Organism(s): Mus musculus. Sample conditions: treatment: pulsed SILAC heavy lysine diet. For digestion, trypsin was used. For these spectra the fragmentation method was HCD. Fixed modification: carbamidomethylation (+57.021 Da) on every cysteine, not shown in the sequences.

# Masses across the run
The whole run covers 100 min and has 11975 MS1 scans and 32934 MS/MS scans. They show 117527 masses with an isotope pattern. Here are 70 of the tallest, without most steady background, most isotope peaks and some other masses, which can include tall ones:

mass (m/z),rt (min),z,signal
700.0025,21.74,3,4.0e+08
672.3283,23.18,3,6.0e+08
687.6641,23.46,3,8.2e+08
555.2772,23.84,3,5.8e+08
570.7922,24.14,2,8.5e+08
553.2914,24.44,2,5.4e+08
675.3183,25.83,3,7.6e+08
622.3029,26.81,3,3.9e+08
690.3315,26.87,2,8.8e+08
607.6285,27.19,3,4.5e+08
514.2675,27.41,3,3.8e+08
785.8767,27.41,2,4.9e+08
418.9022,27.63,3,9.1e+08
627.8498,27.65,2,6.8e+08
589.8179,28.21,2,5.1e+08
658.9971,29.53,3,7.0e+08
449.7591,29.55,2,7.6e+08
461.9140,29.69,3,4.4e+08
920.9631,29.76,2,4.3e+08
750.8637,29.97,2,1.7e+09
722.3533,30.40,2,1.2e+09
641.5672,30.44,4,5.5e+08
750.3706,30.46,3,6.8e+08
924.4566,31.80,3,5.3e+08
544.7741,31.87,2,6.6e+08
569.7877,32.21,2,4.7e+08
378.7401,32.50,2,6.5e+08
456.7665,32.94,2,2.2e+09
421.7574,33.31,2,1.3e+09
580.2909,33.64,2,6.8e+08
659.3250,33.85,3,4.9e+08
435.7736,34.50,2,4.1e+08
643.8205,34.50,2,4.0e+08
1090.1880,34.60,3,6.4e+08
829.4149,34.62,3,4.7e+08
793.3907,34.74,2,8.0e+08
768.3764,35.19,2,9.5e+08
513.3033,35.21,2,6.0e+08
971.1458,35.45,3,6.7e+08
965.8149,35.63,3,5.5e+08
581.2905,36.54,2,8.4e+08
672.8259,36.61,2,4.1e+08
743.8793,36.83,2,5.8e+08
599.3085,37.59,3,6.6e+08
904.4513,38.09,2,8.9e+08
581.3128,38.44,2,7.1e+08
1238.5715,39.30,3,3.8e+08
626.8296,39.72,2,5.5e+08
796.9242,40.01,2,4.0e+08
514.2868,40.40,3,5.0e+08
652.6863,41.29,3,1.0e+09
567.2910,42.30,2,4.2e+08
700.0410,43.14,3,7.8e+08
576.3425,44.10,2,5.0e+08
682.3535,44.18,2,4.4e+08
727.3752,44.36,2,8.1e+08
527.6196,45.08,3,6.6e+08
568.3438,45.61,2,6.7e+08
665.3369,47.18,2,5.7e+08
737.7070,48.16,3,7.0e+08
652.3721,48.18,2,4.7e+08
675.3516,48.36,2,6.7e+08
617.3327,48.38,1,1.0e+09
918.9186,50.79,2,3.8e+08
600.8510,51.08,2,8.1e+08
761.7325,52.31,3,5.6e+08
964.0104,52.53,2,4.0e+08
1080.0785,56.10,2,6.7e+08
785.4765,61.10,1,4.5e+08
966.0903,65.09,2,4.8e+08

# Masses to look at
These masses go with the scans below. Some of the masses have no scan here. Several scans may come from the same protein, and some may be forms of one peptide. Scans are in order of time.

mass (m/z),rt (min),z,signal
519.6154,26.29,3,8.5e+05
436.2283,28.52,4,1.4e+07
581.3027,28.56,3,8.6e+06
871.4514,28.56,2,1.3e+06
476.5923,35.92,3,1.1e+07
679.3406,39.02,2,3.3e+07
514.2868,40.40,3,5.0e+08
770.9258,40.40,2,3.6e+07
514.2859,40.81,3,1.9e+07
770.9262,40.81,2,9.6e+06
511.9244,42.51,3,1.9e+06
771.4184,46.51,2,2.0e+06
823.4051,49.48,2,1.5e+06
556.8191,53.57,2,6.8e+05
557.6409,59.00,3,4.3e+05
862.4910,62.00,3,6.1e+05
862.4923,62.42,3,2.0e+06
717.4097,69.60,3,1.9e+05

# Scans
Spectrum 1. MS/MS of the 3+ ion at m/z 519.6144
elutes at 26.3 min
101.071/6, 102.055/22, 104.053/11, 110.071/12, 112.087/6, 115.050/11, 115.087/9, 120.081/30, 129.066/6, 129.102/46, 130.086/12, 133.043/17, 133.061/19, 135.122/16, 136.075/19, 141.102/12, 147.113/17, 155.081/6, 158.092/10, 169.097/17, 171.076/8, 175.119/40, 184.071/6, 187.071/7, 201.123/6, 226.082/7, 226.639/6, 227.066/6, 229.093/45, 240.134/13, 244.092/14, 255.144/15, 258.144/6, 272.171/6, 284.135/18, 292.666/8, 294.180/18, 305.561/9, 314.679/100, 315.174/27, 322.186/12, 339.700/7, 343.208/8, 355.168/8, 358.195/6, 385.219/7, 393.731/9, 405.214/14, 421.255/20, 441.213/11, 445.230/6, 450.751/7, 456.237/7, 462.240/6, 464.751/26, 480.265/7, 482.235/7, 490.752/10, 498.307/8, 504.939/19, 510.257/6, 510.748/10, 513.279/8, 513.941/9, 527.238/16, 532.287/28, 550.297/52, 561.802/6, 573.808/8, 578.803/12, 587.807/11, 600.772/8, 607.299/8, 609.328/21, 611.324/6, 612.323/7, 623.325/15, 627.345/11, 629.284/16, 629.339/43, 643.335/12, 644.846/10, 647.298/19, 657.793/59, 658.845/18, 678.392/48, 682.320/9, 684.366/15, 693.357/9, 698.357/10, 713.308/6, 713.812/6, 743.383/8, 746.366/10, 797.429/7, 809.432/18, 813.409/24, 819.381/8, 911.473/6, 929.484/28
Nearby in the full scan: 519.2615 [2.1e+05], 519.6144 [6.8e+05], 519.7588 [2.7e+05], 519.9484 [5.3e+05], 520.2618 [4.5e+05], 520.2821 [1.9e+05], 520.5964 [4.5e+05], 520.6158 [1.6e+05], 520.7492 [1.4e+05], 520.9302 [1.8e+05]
Call: TRRVDSVNPPYPR [0.99]
Peak annotations: 112.087 [R-NH3 immonium], 136.075 [Y immonium], 158.092 [y_1-NH3], 175.119 [y_1], 255.144 [y_2-NH3], 272.171 [y_2], 314.679 [b_5 2+], 315.174 [y_5 2+], 358.195 [b_6 2+], 456.237 [b_8-NH3 2+], 464.751 [b_8 2+], 513.279 [b_9 2+], 513.941 [p-NH3 3+], 532.287 [y_4], 561.802 [b_10 2+], 611.324 [b_5-NH3], 629.339 [y_5], 643.335 [b_11 2+], 698.357 [b_6-NH3], 743.383 [y_6], 797.429 [b_7-NH3], 911.473 [b_8-NH3], 929.484 [y_8]

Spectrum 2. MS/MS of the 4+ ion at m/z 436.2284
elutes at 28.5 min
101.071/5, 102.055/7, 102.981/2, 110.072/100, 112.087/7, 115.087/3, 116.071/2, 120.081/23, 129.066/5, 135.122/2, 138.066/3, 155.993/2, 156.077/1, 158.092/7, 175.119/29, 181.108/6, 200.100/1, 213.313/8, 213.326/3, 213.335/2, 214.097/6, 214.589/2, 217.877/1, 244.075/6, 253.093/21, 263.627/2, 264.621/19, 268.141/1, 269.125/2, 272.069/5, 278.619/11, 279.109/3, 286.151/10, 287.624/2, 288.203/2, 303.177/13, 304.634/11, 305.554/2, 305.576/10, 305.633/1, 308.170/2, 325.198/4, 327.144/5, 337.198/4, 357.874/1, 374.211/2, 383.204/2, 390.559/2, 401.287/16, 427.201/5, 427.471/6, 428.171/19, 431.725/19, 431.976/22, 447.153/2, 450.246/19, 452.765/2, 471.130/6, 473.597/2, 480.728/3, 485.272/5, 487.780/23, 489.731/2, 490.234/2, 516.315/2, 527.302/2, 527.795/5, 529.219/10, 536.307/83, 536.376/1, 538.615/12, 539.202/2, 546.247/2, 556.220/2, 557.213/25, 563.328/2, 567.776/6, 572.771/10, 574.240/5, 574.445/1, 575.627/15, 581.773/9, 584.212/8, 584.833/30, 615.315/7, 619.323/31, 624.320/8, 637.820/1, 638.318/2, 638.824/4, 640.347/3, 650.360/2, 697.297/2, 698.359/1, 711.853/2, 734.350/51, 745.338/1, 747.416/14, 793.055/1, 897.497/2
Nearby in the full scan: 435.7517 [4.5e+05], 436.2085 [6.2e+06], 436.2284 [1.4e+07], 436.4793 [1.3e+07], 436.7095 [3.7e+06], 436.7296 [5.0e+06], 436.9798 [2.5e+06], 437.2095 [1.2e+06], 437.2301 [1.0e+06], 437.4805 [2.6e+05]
Call: QCREPPARPSLFQR [0.99]
Peak annotations: 101.071 [a_1], 102.055 [E immonium], 112.087 [R-NH3 immonium], 120.081 [F immonium], 158.092 [y_1-NH3], 175.119 [y_1], 214.097 [b_3-H2O 2+], 214.589 [b_3-NH3 2+], 272.069 [b_2-NH3], 278.619 [b_4-H2O 2+], 279.109 [b_4-NH3 2+], 286.151 [y_2-NH3], 287.624 [b_4 2+], 303.177 [y_2], 325.198 [int. PAR], 327.144 [b_5-H2O 2+], 357.874 [y_9 3+], 374.211 [y_6 2+], 383.204 [int. REP], 428.171 [b_3-NH3], 431.725 [p-H2O 4+], 431.976 [p-NH3 4+], 450.246 [y_3], 485.272 [y_12 3+], 487.780 [y_8 2+], 489.731 [b_8-NH3 2+], 490.234 [b_8-NH3 2+ 13C], 527.302 [y_9-H2O 2+], 527.795 [y_9-NH3 2+], 536.307 [y_9 2+], 538.615 [y_13 3+], 546.247 [a_4], 557.213 [b_4-NH3], 563.328 [y_4], 574.240 [b_4], 581.773 [b_10-NH3 2+], 584.833 [y_10 2+], 637.820 [b_11-H2O 2+], 638.318 [b_11-NH3 2+], 640.347 [y_11-H2O 2+], 650.360 [y_5], 711.853 [b_12-NH3 2+], 747.416 [y_6]

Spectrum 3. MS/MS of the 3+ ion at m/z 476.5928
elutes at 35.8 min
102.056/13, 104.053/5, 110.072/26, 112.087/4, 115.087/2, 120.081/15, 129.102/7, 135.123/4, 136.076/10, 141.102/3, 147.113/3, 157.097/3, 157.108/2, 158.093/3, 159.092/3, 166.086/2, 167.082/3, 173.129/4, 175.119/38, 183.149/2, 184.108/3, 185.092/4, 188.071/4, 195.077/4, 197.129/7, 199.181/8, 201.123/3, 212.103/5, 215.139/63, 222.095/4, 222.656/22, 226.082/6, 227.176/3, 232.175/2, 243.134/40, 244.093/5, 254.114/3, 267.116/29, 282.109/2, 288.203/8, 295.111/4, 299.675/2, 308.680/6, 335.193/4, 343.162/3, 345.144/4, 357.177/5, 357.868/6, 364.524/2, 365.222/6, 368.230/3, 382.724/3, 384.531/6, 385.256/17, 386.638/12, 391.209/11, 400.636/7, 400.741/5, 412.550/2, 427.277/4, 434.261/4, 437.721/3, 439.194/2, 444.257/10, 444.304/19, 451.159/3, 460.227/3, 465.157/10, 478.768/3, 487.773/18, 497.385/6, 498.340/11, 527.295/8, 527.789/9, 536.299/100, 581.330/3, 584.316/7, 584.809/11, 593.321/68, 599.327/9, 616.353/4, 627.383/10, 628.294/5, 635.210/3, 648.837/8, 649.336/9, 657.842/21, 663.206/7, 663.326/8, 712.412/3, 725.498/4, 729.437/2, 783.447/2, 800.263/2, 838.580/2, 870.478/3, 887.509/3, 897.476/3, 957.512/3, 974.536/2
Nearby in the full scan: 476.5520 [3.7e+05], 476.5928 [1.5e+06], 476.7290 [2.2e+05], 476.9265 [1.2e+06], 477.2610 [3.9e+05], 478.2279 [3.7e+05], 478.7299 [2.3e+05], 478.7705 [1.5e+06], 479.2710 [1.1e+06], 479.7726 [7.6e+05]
Call: LENPSSALGDIRR [0.99]
Peak annotations: 102.056 [E immonium], 112.087 [R-NH3 immonium], 157.097 [int. PS-CO], 157.108 [y_1-H2O], 158.093 [y_1-NH3], 167.082 [int. PS-H2O], 175.119 [y_1], 184.108 [int. NP-CO], 185.092 [int. PS], 212.103 [int. NP], 215.139 [a_2], 222.656 [y_3 2+], 226.082 [int. EN-H2O], 243.134 [b_2], 244.093 [int. EN], 299.675 [y_5-H2O 2+], 308.680 [y_5 2+], 343.162 [int. PSSA], 357.177 [b_3], 357.868 [y_10 3+], 365.222 [y_6 2+], 400.741 [y_7 2+], 427.277 [y_3-NH3], 444.257 [y_8 2+], 444.304 [y_3], 478.768 [y_9-H2O 2+], 487.773 [y_9 2+], 527.295 [y_10-H2O 2+], 527.789 [y_10-NH3 2+], 536.299 [y_10 2+], 584.316 [y_11-H2O 2+], 584.809 [y_11-NH3 2+], 593.321 [y_11 2+], 599.327 [y_5-NH3], 616.353 [y_5], 628.294 [b_6], 648.837 [y_12-H2O 2+], 649.336 [y_12-H2O 2+ 13C], 657.842 [y_12 2+], 712.412 [y_6-NH3], 729.437 [y_6], 783.447 [y_7-NH3], 870.478 [y_8-NH3], 887.509 [y_8], 957.512 [y_9-NH3], 974.536 [y_9]

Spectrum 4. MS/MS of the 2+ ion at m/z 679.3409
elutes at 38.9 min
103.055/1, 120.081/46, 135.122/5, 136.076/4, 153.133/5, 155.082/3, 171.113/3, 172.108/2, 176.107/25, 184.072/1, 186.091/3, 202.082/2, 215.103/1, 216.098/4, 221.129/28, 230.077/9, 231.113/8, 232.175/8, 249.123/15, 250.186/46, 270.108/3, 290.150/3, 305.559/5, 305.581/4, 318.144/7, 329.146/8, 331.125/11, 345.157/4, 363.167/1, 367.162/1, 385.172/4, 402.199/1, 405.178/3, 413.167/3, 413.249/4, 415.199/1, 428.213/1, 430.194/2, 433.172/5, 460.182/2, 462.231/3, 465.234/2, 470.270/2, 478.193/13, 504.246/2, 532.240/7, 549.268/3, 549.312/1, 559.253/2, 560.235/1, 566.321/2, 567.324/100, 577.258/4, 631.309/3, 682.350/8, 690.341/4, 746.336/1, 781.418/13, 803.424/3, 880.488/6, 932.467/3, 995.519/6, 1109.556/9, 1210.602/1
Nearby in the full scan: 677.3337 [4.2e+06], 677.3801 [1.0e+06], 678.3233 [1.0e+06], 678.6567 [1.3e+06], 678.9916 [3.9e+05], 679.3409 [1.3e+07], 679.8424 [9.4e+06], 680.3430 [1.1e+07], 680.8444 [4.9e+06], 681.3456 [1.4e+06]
Call: unassigned

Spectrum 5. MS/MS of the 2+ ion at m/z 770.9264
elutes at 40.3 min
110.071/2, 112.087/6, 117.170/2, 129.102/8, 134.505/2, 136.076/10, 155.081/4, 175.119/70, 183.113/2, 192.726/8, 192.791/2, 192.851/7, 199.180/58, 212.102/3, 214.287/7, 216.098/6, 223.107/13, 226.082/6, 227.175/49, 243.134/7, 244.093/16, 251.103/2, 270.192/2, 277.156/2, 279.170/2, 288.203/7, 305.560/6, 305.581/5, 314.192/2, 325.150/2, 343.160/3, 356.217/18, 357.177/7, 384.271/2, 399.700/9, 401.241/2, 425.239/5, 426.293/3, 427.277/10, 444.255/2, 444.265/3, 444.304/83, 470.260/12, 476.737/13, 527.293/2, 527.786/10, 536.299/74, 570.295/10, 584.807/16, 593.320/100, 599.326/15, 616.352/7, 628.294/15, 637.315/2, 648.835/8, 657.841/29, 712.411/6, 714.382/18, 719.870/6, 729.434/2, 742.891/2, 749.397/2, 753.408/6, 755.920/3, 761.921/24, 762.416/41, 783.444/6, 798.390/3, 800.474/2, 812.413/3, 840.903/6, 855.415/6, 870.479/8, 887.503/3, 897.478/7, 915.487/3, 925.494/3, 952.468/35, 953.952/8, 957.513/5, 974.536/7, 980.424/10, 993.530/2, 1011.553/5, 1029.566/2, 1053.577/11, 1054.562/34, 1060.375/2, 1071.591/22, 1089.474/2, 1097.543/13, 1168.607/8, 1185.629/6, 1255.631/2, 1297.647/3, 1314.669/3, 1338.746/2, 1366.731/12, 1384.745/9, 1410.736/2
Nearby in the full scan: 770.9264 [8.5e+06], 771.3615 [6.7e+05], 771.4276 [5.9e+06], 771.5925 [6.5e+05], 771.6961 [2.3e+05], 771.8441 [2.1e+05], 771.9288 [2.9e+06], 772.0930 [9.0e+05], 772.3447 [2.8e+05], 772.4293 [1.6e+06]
Relative to scan 3, the neutral mass is about 113.08 Da heavier. Recurring here: scan 3's y_5, y_6, y_8, y_8 2+, y_9, y_10 2+, y_11 2+ and y_12 2+. Moved by the same mass: that scan's b_2 to 356.217 (b_3 here), b_3 to 470.260 (b_4 here).
Call: LLENPSSALGDIRR [0.99]
Peak annotations: 112.087 [R-NH3 immonium], 175.119 [y_1], 199.180 [a_2], 212.102 [int. NP], 216.098 [int. EN-CO], 226.082 [int. EN-H2O], 227.175 [b_2], 243.134 [int. LE], 244.093 [int. EN], 270.192 [int. IR], 314.192 [y_2-NH3], 343.160 [int. PSSA], 356.217 [b_3], 357.177 [int. LEN], 426.293 [y_3-H2O], 427.277 [y_3-NH3], 444.255 [y_8 2+], 444.304 [y_3], 470.260 [b_4], 527.293 [y_10-H2O 2+], 527.786 [y_10-NH3 2+], 536.299 [y_10 2+], 584.807 [y_11-NH3 2+], 593.320 [y_11 2+], 599.326 [y_5-NH3], 616.352 [y_5], 637.315 [b_6-NH3], 648.835 [y_12-H2O 2+], 657.841 [y_12 2+], 712.411 [y_6-NH3], 714.382 [y_13 2+], 729.434 [y_6], 761.921 [p-H2O 2+], 762.416 [p-NH3 2+], 783.444 [y_7-NH3], 800.474 [y_7], 812.413 [b_8], 870.479 [y_8-NH3], 887.503 [y_8], 925.494 [b_9], 957.513 [y_9-NH3], 974.536 [y_9], 1053.577 [y_10-H2O], 1054.562 [y_10-NH3], 1071.591 [y_10], 1097.543 [b_11], 1168.607 [y_11-NH3], 1185.629 [y_11], 1297.647 [y_12-NH3], 1314.669 [y_12], 1366.731 [b_13], 1410.736 [y_13-NH3]

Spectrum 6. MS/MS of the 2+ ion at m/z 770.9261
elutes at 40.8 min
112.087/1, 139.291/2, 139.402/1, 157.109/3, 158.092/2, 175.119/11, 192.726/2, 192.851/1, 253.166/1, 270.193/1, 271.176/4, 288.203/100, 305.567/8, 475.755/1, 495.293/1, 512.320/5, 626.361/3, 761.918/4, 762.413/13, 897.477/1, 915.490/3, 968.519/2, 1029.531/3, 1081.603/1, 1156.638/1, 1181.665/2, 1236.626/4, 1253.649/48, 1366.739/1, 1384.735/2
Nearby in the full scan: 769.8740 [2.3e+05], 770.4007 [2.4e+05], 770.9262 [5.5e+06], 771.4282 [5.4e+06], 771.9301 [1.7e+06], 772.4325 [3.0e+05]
Call: RLLENPSSALGDIR [0.99]
Peak annotations: 112.087 [R-NH3 immonium], 157.109 [y_1-H2O], 158.092 [y_1-NH3], 175.119 [y_1], 253.166 [b_2-NH3], 270.193 [b_2], 271.176 [y_2-NH3], 288.203 [y_2], 475.755 [b_9-H2O 2+], 495.293 [b_4-NH3], 512.320 [b_4], 626.361 [b_5], 761.918 [p-H2O 2+], 762.413 [p-NH3 2+], 897.477 [b_8], 915.490 [y_9], 968.519 [b_9], 1029.531 [y_10], 1081.603 [b_10], 1236.626 [b_12-NH3], 1253.649 [b_12], 1366.739 [b_13], 1384.735 [y_13]

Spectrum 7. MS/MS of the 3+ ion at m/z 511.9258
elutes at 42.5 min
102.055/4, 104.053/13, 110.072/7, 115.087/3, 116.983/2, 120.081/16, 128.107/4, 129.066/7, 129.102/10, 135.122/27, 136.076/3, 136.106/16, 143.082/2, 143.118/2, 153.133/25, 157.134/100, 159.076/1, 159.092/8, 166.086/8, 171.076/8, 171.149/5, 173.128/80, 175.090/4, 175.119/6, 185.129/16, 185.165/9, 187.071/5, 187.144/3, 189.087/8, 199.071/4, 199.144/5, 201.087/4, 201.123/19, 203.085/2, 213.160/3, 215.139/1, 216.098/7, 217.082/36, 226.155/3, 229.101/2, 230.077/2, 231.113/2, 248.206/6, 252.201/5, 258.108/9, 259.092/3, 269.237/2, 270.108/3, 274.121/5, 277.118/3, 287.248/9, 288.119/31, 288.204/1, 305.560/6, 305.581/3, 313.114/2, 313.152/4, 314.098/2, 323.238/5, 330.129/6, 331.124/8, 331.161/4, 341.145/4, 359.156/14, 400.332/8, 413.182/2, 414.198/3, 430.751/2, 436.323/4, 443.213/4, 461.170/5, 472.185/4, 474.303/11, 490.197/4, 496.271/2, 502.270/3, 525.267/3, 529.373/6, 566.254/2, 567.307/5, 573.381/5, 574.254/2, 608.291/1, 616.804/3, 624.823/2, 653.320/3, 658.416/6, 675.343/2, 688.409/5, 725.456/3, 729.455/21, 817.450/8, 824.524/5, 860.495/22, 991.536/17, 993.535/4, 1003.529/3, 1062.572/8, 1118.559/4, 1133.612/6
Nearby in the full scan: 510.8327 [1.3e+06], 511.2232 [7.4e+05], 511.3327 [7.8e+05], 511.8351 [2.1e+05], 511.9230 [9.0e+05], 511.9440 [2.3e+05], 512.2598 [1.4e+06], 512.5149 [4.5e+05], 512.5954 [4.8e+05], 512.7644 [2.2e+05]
Call: SLTNDWEDHLAVK(+6.02) [0.99]
Peak annotations: 102.055 [E immonium], 110.072 [H immonium], 135.122 [y_1-H2O], 136.106 [y_1-NH3], 153.133 [y_1], 159.092 [W immonium], 173.128 [a_2], 201.123 [b_2], 252.201 [y_2], 313.114 [int. TND-H2O], 323.238 [y_3], 331.124 [int. TND], 436.323 [y_4], 502.270 [y_8 2+], 573.381 [y_5], 608.291 [y_10-NH3 2+], 616.804 [y_10 2+], 688.409 [y_6], 817.450 [y_7], 1003.529 [y_8], 1118.559 [y_9]

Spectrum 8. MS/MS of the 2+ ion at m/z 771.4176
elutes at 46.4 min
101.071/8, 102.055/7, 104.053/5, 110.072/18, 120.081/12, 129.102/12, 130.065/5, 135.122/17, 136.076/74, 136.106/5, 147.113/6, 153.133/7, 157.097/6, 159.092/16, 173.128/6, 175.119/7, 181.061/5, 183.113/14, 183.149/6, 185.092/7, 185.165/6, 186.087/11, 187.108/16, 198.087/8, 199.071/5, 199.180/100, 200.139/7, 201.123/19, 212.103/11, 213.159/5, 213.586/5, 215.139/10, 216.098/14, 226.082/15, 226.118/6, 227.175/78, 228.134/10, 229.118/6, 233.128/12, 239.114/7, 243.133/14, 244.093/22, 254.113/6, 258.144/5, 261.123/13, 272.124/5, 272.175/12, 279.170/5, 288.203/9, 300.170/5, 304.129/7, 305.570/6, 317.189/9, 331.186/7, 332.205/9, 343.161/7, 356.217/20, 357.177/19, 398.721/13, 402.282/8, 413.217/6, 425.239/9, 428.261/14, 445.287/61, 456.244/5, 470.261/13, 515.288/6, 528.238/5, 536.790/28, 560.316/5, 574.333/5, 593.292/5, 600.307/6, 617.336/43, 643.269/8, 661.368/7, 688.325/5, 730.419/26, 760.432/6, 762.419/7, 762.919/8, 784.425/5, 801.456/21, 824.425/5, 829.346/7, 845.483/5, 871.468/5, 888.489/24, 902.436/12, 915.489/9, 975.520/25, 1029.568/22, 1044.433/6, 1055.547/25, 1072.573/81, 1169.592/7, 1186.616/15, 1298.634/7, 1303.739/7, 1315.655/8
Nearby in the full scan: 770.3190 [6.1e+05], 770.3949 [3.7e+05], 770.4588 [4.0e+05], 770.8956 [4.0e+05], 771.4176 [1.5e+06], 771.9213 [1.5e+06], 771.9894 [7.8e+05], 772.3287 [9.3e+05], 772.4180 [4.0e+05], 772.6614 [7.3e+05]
Compared with scan 5, this peptide measures about 0.98 Da heavier. The peaks in common include that scan's b_2, b_3, b_4 and y_1. Moved by the same mass: that scan's y_3 to 445.287, y_5 to 617.336, y_6 to 730.419, y_7 to 801.456, y_8 to 888.489.
Call: LLENPSSALGDIR(+0.98)R [0.75] or LLENPSSALGDIRR(+0.98) [0.10]
Peak annotations for the first candidate: 102.055 [E immonium], 157.097 [int. PS-CO], 175.119 [y_1], 185.092 [int. PS], 199.180 [a_2], 201.123 [int. DI-CO], 212.103 [int. NP], 215.139 [int. LE-CO], 216.098 [int. EN-CO], 226.082 [int. EN-H2O], 227.175 [b_2], 229.118 [int. DI], 243.133 [int. LE], 244.093 [int. EN], 254.113 [int. PSS-H2O], 272.124 [int. PSS], 332.205 [y_2], 343.161 [int. PSSA], 356.217 [b_3], 357.177 [int. LEN], 428.261 [y_3-NH3], 445.287 [y_3], 456.244 [int. PSSAL], 470.261 [b_4], 536.790 [y_10 2+], 560.316 [y_4], 600.307 [y_5-NH3], 617.336 [y_5], 730.419 [y_6], 784.425 [y_7-NH3], 801.456 [y_7], 871.468 [y_8-NH3], 888.489 [y_8], 975.520 [y_9], 1055.547 [y_10-NH3], 1072.573 [y_10], 1169.592 [y_11-NH3], 1186.616 [y_11], 1298.634 [y_12-NH3], 1315.655 [y_12]

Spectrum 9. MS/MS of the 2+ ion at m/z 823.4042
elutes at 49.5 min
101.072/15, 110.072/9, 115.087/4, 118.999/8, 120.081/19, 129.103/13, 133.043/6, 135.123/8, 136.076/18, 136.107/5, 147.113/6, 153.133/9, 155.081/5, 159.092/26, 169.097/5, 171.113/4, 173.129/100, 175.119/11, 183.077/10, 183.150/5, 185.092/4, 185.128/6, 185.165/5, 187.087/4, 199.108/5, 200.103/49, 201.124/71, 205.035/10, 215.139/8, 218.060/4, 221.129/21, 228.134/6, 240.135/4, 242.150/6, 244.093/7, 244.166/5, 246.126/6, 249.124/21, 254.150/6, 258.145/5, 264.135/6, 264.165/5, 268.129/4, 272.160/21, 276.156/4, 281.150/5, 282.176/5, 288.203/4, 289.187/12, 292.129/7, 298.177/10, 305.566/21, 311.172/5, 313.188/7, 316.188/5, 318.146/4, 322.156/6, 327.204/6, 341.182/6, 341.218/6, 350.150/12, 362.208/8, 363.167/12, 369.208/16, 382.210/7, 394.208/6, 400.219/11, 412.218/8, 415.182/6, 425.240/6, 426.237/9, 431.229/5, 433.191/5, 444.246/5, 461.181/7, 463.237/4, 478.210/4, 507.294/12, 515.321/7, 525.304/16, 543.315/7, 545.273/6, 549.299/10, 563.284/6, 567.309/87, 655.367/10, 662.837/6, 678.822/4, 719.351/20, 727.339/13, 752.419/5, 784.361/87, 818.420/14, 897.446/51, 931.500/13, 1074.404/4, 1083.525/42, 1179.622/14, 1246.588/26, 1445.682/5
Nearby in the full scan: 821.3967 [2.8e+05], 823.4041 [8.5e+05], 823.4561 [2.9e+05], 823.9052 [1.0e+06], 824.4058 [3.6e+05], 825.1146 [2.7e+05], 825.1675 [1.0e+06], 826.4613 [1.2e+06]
Call: SIAQYWLGCPTSEK(+6.02) [0.99]
Peak annotations: 101.072 [Q immonium], 133.043 [C(cam) immonium], 135.123 [y_1-H2O], 136.076 [Y immonium], 136.107 [y_1-NH3], 153.133 [y_1], 159.092 [W immonium], 171.113 [int. LG], 173.129 [a_2], 185.128 [int. IA], 199.108 [int. PT], 200.103 [int. AQ], 201.124 [b_2], 218.060 [int. GC], 244.166 [a_3], 254.150 [b_3-H2O], 264.135 [int. QY-CO], 264.165 [y_2-H2O], 272.160 [b_3], 282.176 [y_2], 292.129 [int. QY], 313.188 [int. IAQ], 322.156 [int. YW-CO], 350.150 [int. YW], 363.167 [int. AQY], 369.208 [y_3], 382.210 [b_4-H2O], 400.219 [b_4], 415.182 [int. PTSE], 463.237 [int. YWL], 478.210 [int. QYW], 545.273 [b_5-H2O], 549.299 [y_5-H2O], 563.284 [b_5], 567.309 [y_5], 678.822 [y_11-H2O 2+], 727.339 [y_6], 784.361 [y_7], 897.446 [y_8], 1083.525 [y_9], 1246.588 [y_10], 1445.682 [y_12]

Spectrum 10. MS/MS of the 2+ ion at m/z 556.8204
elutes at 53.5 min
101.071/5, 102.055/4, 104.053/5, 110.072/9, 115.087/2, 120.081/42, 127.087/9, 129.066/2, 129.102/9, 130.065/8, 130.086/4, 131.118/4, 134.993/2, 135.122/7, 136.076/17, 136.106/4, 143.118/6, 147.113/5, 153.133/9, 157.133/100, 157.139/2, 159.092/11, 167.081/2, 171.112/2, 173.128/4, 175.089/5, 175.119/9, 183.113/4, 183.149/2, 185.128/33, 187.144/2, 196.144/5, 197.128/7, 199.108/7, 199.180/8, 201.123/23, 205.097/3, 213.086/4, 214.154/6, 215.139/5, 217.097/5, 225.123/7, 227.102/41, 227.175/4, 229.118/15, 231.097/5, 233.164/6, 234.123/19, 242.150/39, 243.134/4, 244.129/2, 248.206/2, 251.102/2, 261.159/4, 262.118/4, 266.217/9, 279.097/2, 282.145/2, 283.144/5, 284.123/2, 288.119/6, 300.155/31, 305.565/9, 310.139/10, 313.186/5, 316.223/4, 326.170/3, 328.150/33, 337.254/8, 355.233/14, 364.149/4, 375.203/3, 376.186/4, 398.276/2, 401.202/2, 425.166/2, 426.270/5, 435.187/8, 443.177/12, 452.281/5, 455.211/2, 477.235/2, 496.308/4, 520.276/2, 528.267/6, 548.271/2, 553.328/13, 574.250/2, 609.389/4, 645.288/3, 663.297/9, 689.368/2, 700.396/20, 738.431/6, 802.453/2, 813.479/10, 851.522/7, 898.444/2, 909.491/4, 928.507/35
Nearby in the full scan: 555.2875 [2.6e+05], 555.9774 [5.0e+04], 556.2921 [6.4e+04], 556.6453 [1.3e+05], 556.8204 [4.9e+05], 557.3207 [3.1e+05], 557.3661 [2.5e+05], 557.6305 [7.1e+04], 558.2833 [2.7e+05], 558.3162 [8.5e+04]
Call: AIDLFTDAIK(+6.02) [0.99]
Peak annotations: 120.081 [F immonium], 135.122 [y_1-H2O], 136.106 [y_1-NH3], 153.133 [y_1], 157.133 [a_2], 185.128 [b_2], 248.206 [y_2-H2O], 266.217 [y_2], 282.145 [b_3-H2O], 288.119 [int. TDA], 300.155 [b_3], 337.254 [y_3], 364.149 [int. FTD], 376.186 [int. DLF], 401.202 [int. TDAI], 435.187 [int. FTDA], 452.281 [y_4], 477.235 [int. DLFT], 553.328 [y_5], 700.396 [y_6], 813.479 [y_7], 928.507 [y_8]

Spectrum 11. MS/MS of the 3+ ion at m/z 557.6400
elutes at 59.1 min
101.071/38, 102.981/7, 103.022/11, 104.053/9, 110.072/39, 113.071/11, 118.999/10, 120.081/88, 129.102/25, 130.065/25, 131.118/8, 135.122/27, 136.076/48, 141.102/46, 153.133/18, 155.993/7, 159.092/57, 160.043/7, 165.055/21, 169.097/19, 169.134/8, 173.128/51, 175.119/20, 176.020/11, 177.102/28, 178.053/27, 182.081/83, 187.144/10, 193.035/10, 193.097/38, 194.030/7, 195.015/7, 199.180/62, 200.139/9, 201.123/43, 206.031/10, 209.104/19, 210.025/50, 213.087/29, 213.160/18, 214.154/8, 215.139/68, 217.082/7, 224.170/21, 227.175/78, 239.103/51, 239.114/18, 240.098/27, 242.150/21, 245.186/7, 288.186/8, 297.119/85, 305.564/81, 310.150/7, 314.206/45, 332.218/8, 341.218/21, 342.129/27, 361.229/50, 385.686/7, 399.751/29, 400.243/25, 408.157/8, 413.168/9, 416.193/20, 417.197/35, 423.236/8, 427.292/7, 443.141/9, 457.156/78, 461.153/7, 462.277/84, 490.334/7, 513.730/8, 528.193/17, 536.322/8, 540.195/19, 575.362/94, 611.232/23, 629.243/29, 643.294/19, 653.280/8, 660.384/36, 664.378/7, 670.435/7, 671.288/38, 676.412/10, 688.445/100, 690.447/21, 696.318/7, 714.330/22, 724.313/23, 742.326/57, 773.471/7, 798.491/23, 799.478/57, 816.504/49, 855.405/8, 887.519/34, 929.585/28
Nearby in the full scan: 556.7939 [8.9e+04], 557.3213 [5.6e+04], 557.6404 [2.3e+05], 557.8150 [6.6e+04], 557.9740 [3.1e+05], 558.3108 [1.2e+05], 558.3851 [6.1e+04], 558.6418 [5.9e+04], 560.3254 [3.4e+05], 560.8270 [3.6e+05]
Call: APDEDTLIQLLTHAK(+6.02) [0.99]
Peak annotations: 101.071 [Q immonium], 110.072 [H immonium], 135.122 [y_1-H2O], 141.102 [a_2], 153.133 [y_1], 169.097 [b_2], 224.170 [y_2], 288.186 [y_5 2+], 310.150 [int. THA], 342.129 [int. PDE], 361.229 [y_3], 399.751 [y_7-H2O 2+], 400.243 [y_7-NH3 2+], 413.168 [b_4], 423.236 [int. LTHA], 457.156 [int. PDED], 461.153 [int. DEDT], 462.277 [y_4], 528.193 [b_5], 575.362 [y_5], 611.232 [b_6-H2O], 629.243 [b_6], 670.435 [y_6-H2O], 671.288 [int. PDEDTL], 688.445 [y_6], 714.330 [a_7], 724.313 [b_7-H2O], 742.326 [b_7], 798.491 [y_7-H2O], 799.478 [y_7-NH3], 816.504 [y_7], 855.405 [b_8], 929.585 [y_8]

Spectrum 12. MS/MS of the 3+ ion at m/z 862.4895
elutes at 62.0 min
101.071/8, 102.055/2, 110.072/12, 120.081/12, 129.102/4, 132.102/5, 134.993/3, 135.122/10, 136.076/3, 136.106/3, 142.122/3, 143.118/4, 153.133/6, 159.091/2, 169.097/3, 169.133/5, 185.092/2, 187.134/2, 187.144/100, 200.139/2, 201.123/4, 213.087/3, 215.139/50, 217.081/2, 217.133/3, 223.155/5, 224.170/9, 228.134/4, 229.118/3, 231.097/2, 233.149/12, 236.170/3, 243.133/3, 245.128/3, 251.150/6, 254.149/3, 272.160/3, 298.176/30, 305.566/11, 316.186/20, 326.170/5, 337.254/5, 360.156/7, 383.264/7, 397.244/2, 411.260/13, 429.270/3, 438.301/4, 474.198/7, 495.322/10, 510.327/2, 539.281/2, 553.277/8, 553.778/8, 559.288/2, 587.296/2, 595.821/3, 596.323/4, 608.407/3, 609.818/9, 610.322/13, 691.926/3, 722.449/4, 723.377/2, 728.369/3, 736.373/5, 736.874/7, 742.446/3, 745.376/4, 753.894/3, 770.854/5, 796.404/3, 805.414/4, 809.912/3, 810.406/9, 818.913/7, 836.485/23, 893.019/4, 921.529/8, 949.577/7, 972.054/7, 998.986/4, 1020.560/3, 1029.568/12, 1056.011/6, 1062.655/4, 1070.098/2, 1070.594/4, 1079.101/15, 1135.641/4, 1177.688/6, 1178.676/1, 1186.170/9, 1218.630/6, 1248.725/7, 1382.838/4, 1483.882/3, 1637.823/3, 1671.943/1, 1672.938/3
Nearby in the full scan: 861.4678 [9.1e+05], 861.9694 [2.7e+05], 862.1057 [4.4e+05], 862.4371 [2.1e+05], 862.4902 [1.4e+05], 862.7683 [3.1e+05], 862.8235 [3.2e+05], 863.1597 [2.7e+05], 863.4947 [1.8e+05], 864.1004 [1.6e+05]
Call: TLTIVDTGIGMTK(+6.02)ADLINNLGTIAK(+6.02) [0.50] or TLTLVDTGIGMTK(+6.02)ADLINNLGTIAK(+6.02) [0.50]
Peak annotations for the first candidate: 135.122 [y_1-H2O], 136.106 [y_1-NH3], 153.133 [y_1], 169.133 [y_3 2+], 187.144 [a_2], 200.139 [int. IN-CO], 201.123 [int. DL-CO], 215.139 [b_2], 217.081 [int. DT], 224.170 [y_2], 228.134 [int. IN], 229.118 [int. DL], 236.170 [int. TK(+6.02)], 254.149 [int. TGI-H2O], 272.160 [int. TGI], 298.176 [b_3-H2O], 316.186 [b_3], 337.254 [y_3], 411.260 [b_4-H2O], 429.270 [b_4], 438.301 [y_4], 495.322 [y_5], 510.327 [b_5-H2O], 608.407 [y_6], 691.926 [y_13 2+], 722.449 [y_7], 742.446 [y_14 2+], 753.894 [b_15-NH3 2+], 836.485 [y_8], 893.019 [y_17 2+], 921.529 [y_18 2+], 949.577 [y_9], 972.054 [y_19 2+], 1020.560 [y_20-H2O 2+], 1029.568 [y_20 2+], 1062.655 [y_10], 1070.098 [y_21-H2O 2+], 1070.594 [y_21-NH3 2+], 1079.101 [y_21 2+], 1135.641 [y_22 2+], 1177.688 [y_11], 1186.170 [y_23 2+], 1248.725 [y_12], 1382.838 [y_13], 1483.882 [y_14], 1671.943 [y_16], 1672.938 [y_16 13C]

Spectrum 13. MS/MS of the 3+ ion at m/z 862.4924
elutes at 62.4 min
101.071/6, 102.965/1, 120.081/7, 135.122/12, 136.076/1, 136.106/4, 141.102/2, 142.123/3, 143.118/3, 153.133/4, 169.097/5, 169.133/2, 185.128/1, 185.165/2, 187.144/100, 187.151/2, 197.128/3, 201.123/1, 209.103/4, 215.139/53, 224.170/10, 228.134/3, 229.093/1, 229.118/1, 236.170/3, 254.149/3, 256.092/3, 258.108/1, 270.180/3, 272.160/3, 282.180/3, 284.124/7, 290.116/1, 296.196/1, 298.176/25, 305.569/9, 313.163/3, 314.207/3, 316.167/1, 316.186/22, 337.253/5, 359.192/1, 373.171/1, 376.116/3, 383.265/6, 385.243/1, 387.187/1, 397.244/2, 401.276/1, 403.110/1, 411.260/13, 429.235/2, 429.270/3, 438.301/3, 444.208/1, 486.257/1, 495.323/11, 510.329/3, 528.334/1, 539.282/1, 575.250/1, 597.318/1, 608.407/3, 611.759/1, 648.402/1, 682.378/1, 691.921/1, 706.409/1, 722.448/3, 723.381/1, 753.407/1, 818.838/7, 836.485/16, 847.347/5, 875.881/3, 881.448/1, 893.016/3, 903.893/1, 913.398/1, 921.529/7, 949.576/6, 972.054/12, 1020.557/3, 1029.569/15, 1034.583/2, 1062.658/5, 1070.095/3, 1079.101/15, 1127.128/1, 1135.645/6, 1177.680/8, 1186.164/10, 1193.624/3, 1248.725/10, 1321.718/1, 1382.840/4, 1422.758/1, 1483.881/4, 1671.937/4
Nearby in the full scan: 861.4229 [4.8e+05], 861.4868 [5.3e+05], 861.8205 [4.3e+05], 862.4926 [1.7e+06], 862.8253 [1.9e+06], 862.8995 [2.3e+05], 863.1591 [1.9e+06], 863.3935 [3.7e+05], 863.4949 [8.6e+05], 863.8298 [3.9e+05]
Call: TLTIVDTGIGMTK(+6.02)ADLINNLGTIAK(+6.02) [0.50] or TLTLVDTGIGMTK(+6.02)ADLINNLGTIAK(+6.02) [0.50]
Peak annotations for the first candidate: 135.122 [y_1-H2O], 136.106 [y_1-NH3], 153.133 [y_1], 169.133 [y_3 2+], 185.128 [int. IA], 187.144 [a_2], 197.128 [b_2-H2O], 201.123 [int. DL-CO], 215.139 [b_2], 224.170 [y_2], 228.134 [int. IN], 229.093 [int. NN], 229.118 [int. DL], 236.170 [int. TK(+6.02)], 254.149 [int. TGI-H2O], 272.160 [int. TGI], 290.116 [int. GMT], 296.196 [y_6-NH3 2+], 298.176 [b_3-H2O], 314.207 [int. TIV], 316.186 [b_3], 337.253 [y_3], 373.171 [int. VDTG], 385.243 [int. LGTI], 387.187 [int. DTGI], 401.276 [a_4], 411.260 [b_4-H2O], 429.235 [int. TIVD], 429.270 [b_4], 438.301 [y_4], 495.323 [y_5], 510.329 [b_5-H2O], 528.334 [b_5], 608.407 [y_6], 691.921 [y_13 2+], 722.448 [y_7], 753.407 [b_15-H2O 2+], 836.485 [y_8], 893.016 [y_17 2+], 921.529 [y_18 2+], 949.576 [y_9], 972.054 [y_19 2+], 1020.557 [y_20-H2O 2+], 1029.569 [y_20 2+], 1062.658 [y_10], 1070.095 [y_21-H2O 2+], 1079.101 [y_21 2+], 1127.128 [y_22-NH3 2+], 1135.645 [y_22 2+], 1177.680 [y_11], 1186.164 [y_23 2+], 1248.725 [y_12], 1382.840 [y_13], 1483.881 [y_14], 1671.937 [y_16]

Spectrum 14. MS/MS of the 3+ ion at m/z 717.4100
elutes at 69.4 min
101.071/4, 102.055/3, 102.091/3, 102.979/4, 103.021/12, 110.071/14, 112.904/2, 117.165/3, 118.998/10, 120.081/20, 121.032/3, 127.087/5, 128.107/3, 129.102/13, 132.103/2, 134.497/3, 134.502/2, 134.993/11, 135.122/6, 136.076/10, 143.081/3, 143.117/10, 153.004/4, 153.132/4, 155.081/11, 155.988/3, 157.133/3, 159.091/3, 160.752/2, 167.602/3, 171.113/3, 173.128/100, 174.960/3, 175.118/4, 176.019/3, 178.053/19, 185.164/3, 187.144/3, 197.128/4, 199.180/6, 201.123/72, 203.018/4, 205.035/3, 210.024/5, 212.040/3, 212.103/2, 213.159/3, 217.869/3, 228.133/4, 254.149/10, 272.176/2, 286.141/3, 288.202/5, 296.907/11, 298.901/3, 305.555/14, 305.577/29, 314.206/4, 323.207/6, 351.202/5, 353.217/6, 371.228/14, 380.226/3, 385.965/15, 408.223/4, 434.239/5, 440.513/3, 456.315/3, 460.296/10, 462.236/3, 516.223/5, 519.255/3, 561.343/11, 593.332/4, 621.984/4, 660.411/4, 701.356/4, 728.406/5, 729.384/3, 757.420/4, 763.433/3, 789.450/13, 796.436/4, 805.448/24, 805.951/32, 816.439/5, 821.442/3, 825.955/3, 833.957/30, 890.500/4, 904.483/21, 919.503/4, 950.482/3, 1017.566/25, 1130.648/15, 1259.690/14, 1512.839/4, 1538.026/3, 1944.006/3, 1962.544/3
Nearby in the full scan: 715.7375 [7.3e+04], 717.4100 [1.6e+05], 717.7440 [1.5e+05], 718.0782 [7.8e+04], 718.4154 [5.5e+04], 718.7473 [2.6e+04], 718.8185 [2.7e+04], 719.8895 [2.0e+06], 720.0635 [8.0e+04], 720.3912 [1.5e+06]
Call: TVLGIGPGPVELIDEVTGHLK(+6.02) [0.99]
Peak annotations: 102.055 [E immonium], 110.071 [H immonium], 127.087 [int. GP-CO], 135.122 [y_1-H2O], 143.117 [int. LG-CO], 153.132 [y_1], 155.081 [int. GP], 171.113 [int. LG], 173.128 [a_2], 185.164 [int. VL-CO], 197.128 [int. PV], 201.123 [b_2], 212.103 [int. GPG], 213.159 [int. VL], 228.133 [int. GIG], 254.149 [int. GPV], 314.206 [b_3], 351.202 [int. PGPV], 353.217 [b_4-H2O], 371.228 [b_4], 460.296 [y_4], 561.343 [y_5], 593.332 [int. PGPVEL], 660.411 [y_6], 728.406 [y_13 2+], 789.450 [y_7], 796.436 [y_15-H2O 2+], 805.448 [y_15 2+], 805.951 [y_15 2+ 13C], 833.957 [y_16 2+], 890.500 [y_17 2+], 904.483 [y_8], 1017.566 [y_9], 1130.648 [y_10], 1259.690 [y_11], 1512.839 [y_14]

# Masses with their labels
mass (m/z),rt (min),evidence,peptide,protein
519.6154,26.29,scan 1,TRRVDSVNPPYPR,Vtn
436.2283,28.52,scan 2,QCREPPARPSLFQR,Cilp2
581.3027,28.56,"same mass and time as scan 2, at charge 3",QCREPPARPSLFQR,Cilp2
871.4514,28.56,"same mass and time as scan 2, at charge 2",QCREPPARPSLFQR,Cilp2
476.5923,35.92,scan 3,LENPSSALGDIRR,Cilp2
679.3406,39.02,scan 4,unknown,-
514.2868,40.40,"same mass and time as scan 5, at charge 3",LLENPSSALGDIRR,Cilp2
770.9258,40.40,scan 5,LLENPSSALGDIRR,Cilp2
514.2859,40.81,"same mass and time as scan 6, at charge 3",RLLENPSSALGDIR,Cilp2
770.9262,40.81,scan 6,RLLENPSSALGDIR,Cilp2
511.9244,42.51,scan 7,SLTNDWEDHLAVK(+6.02),Hsp90ab1
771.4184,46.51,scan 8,LLENPSSALGDIR(+0.98)R (site uncertain),Cilp2
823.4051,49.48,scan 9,SIAQYWLGCPTSEK(+6.02),Vtn
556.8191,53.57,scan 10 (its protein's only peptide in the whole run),AIDLFTDAIK(+6.02),St13 (rests on one peptide)
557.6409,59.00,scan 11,APDEDTLIQLLTHAK(+6.02),Ptrh2
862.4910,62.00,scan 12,TLTIVDTGIGMTK(+6.02)ADLINNLGTIAK(+6.02) (I or L uncertain),Hsp90ab1 (or a close relative)
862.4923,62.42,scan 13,TLTIVDTGIGMTK(+6.02)ADLINNLGTIAK(+6.02) (I or L uncertain),Hsp90ab1 (or a close relative)
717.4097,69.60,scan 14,TVLGIGPGPVELIDEVTGHLK(+6.02),Ptrh2

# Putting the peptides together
- Scans 1 and 9: 2 peptides of Vitronectin (Vtn, P29788). These scans cover residues 452-478 of its 478 residues.
- Scans 2, 3, 5, 6 and 8: 4 peptides of Cartilage intermediate layer protein 2 (Cilp2, D3Z7H8). These scans cover residues 1109-1136 of its 1162 residues.
- Scans 7, 12 and 13: 2 peptides of Heat shock protein HSP 90-beta (Hsp90ab1, P11499). These scans cover residues 83-107 and 307-319 of its 724 residues. 1 of the peptides could also come from a close relative.
- Scans 11 and 14: 2 peptides of Peptidyl-tRNA hydrolase 2, mitochondrial (Ptrh2, Q8R2Y8). These scans cover residues 122-136 and 159-179 of its 181 residues.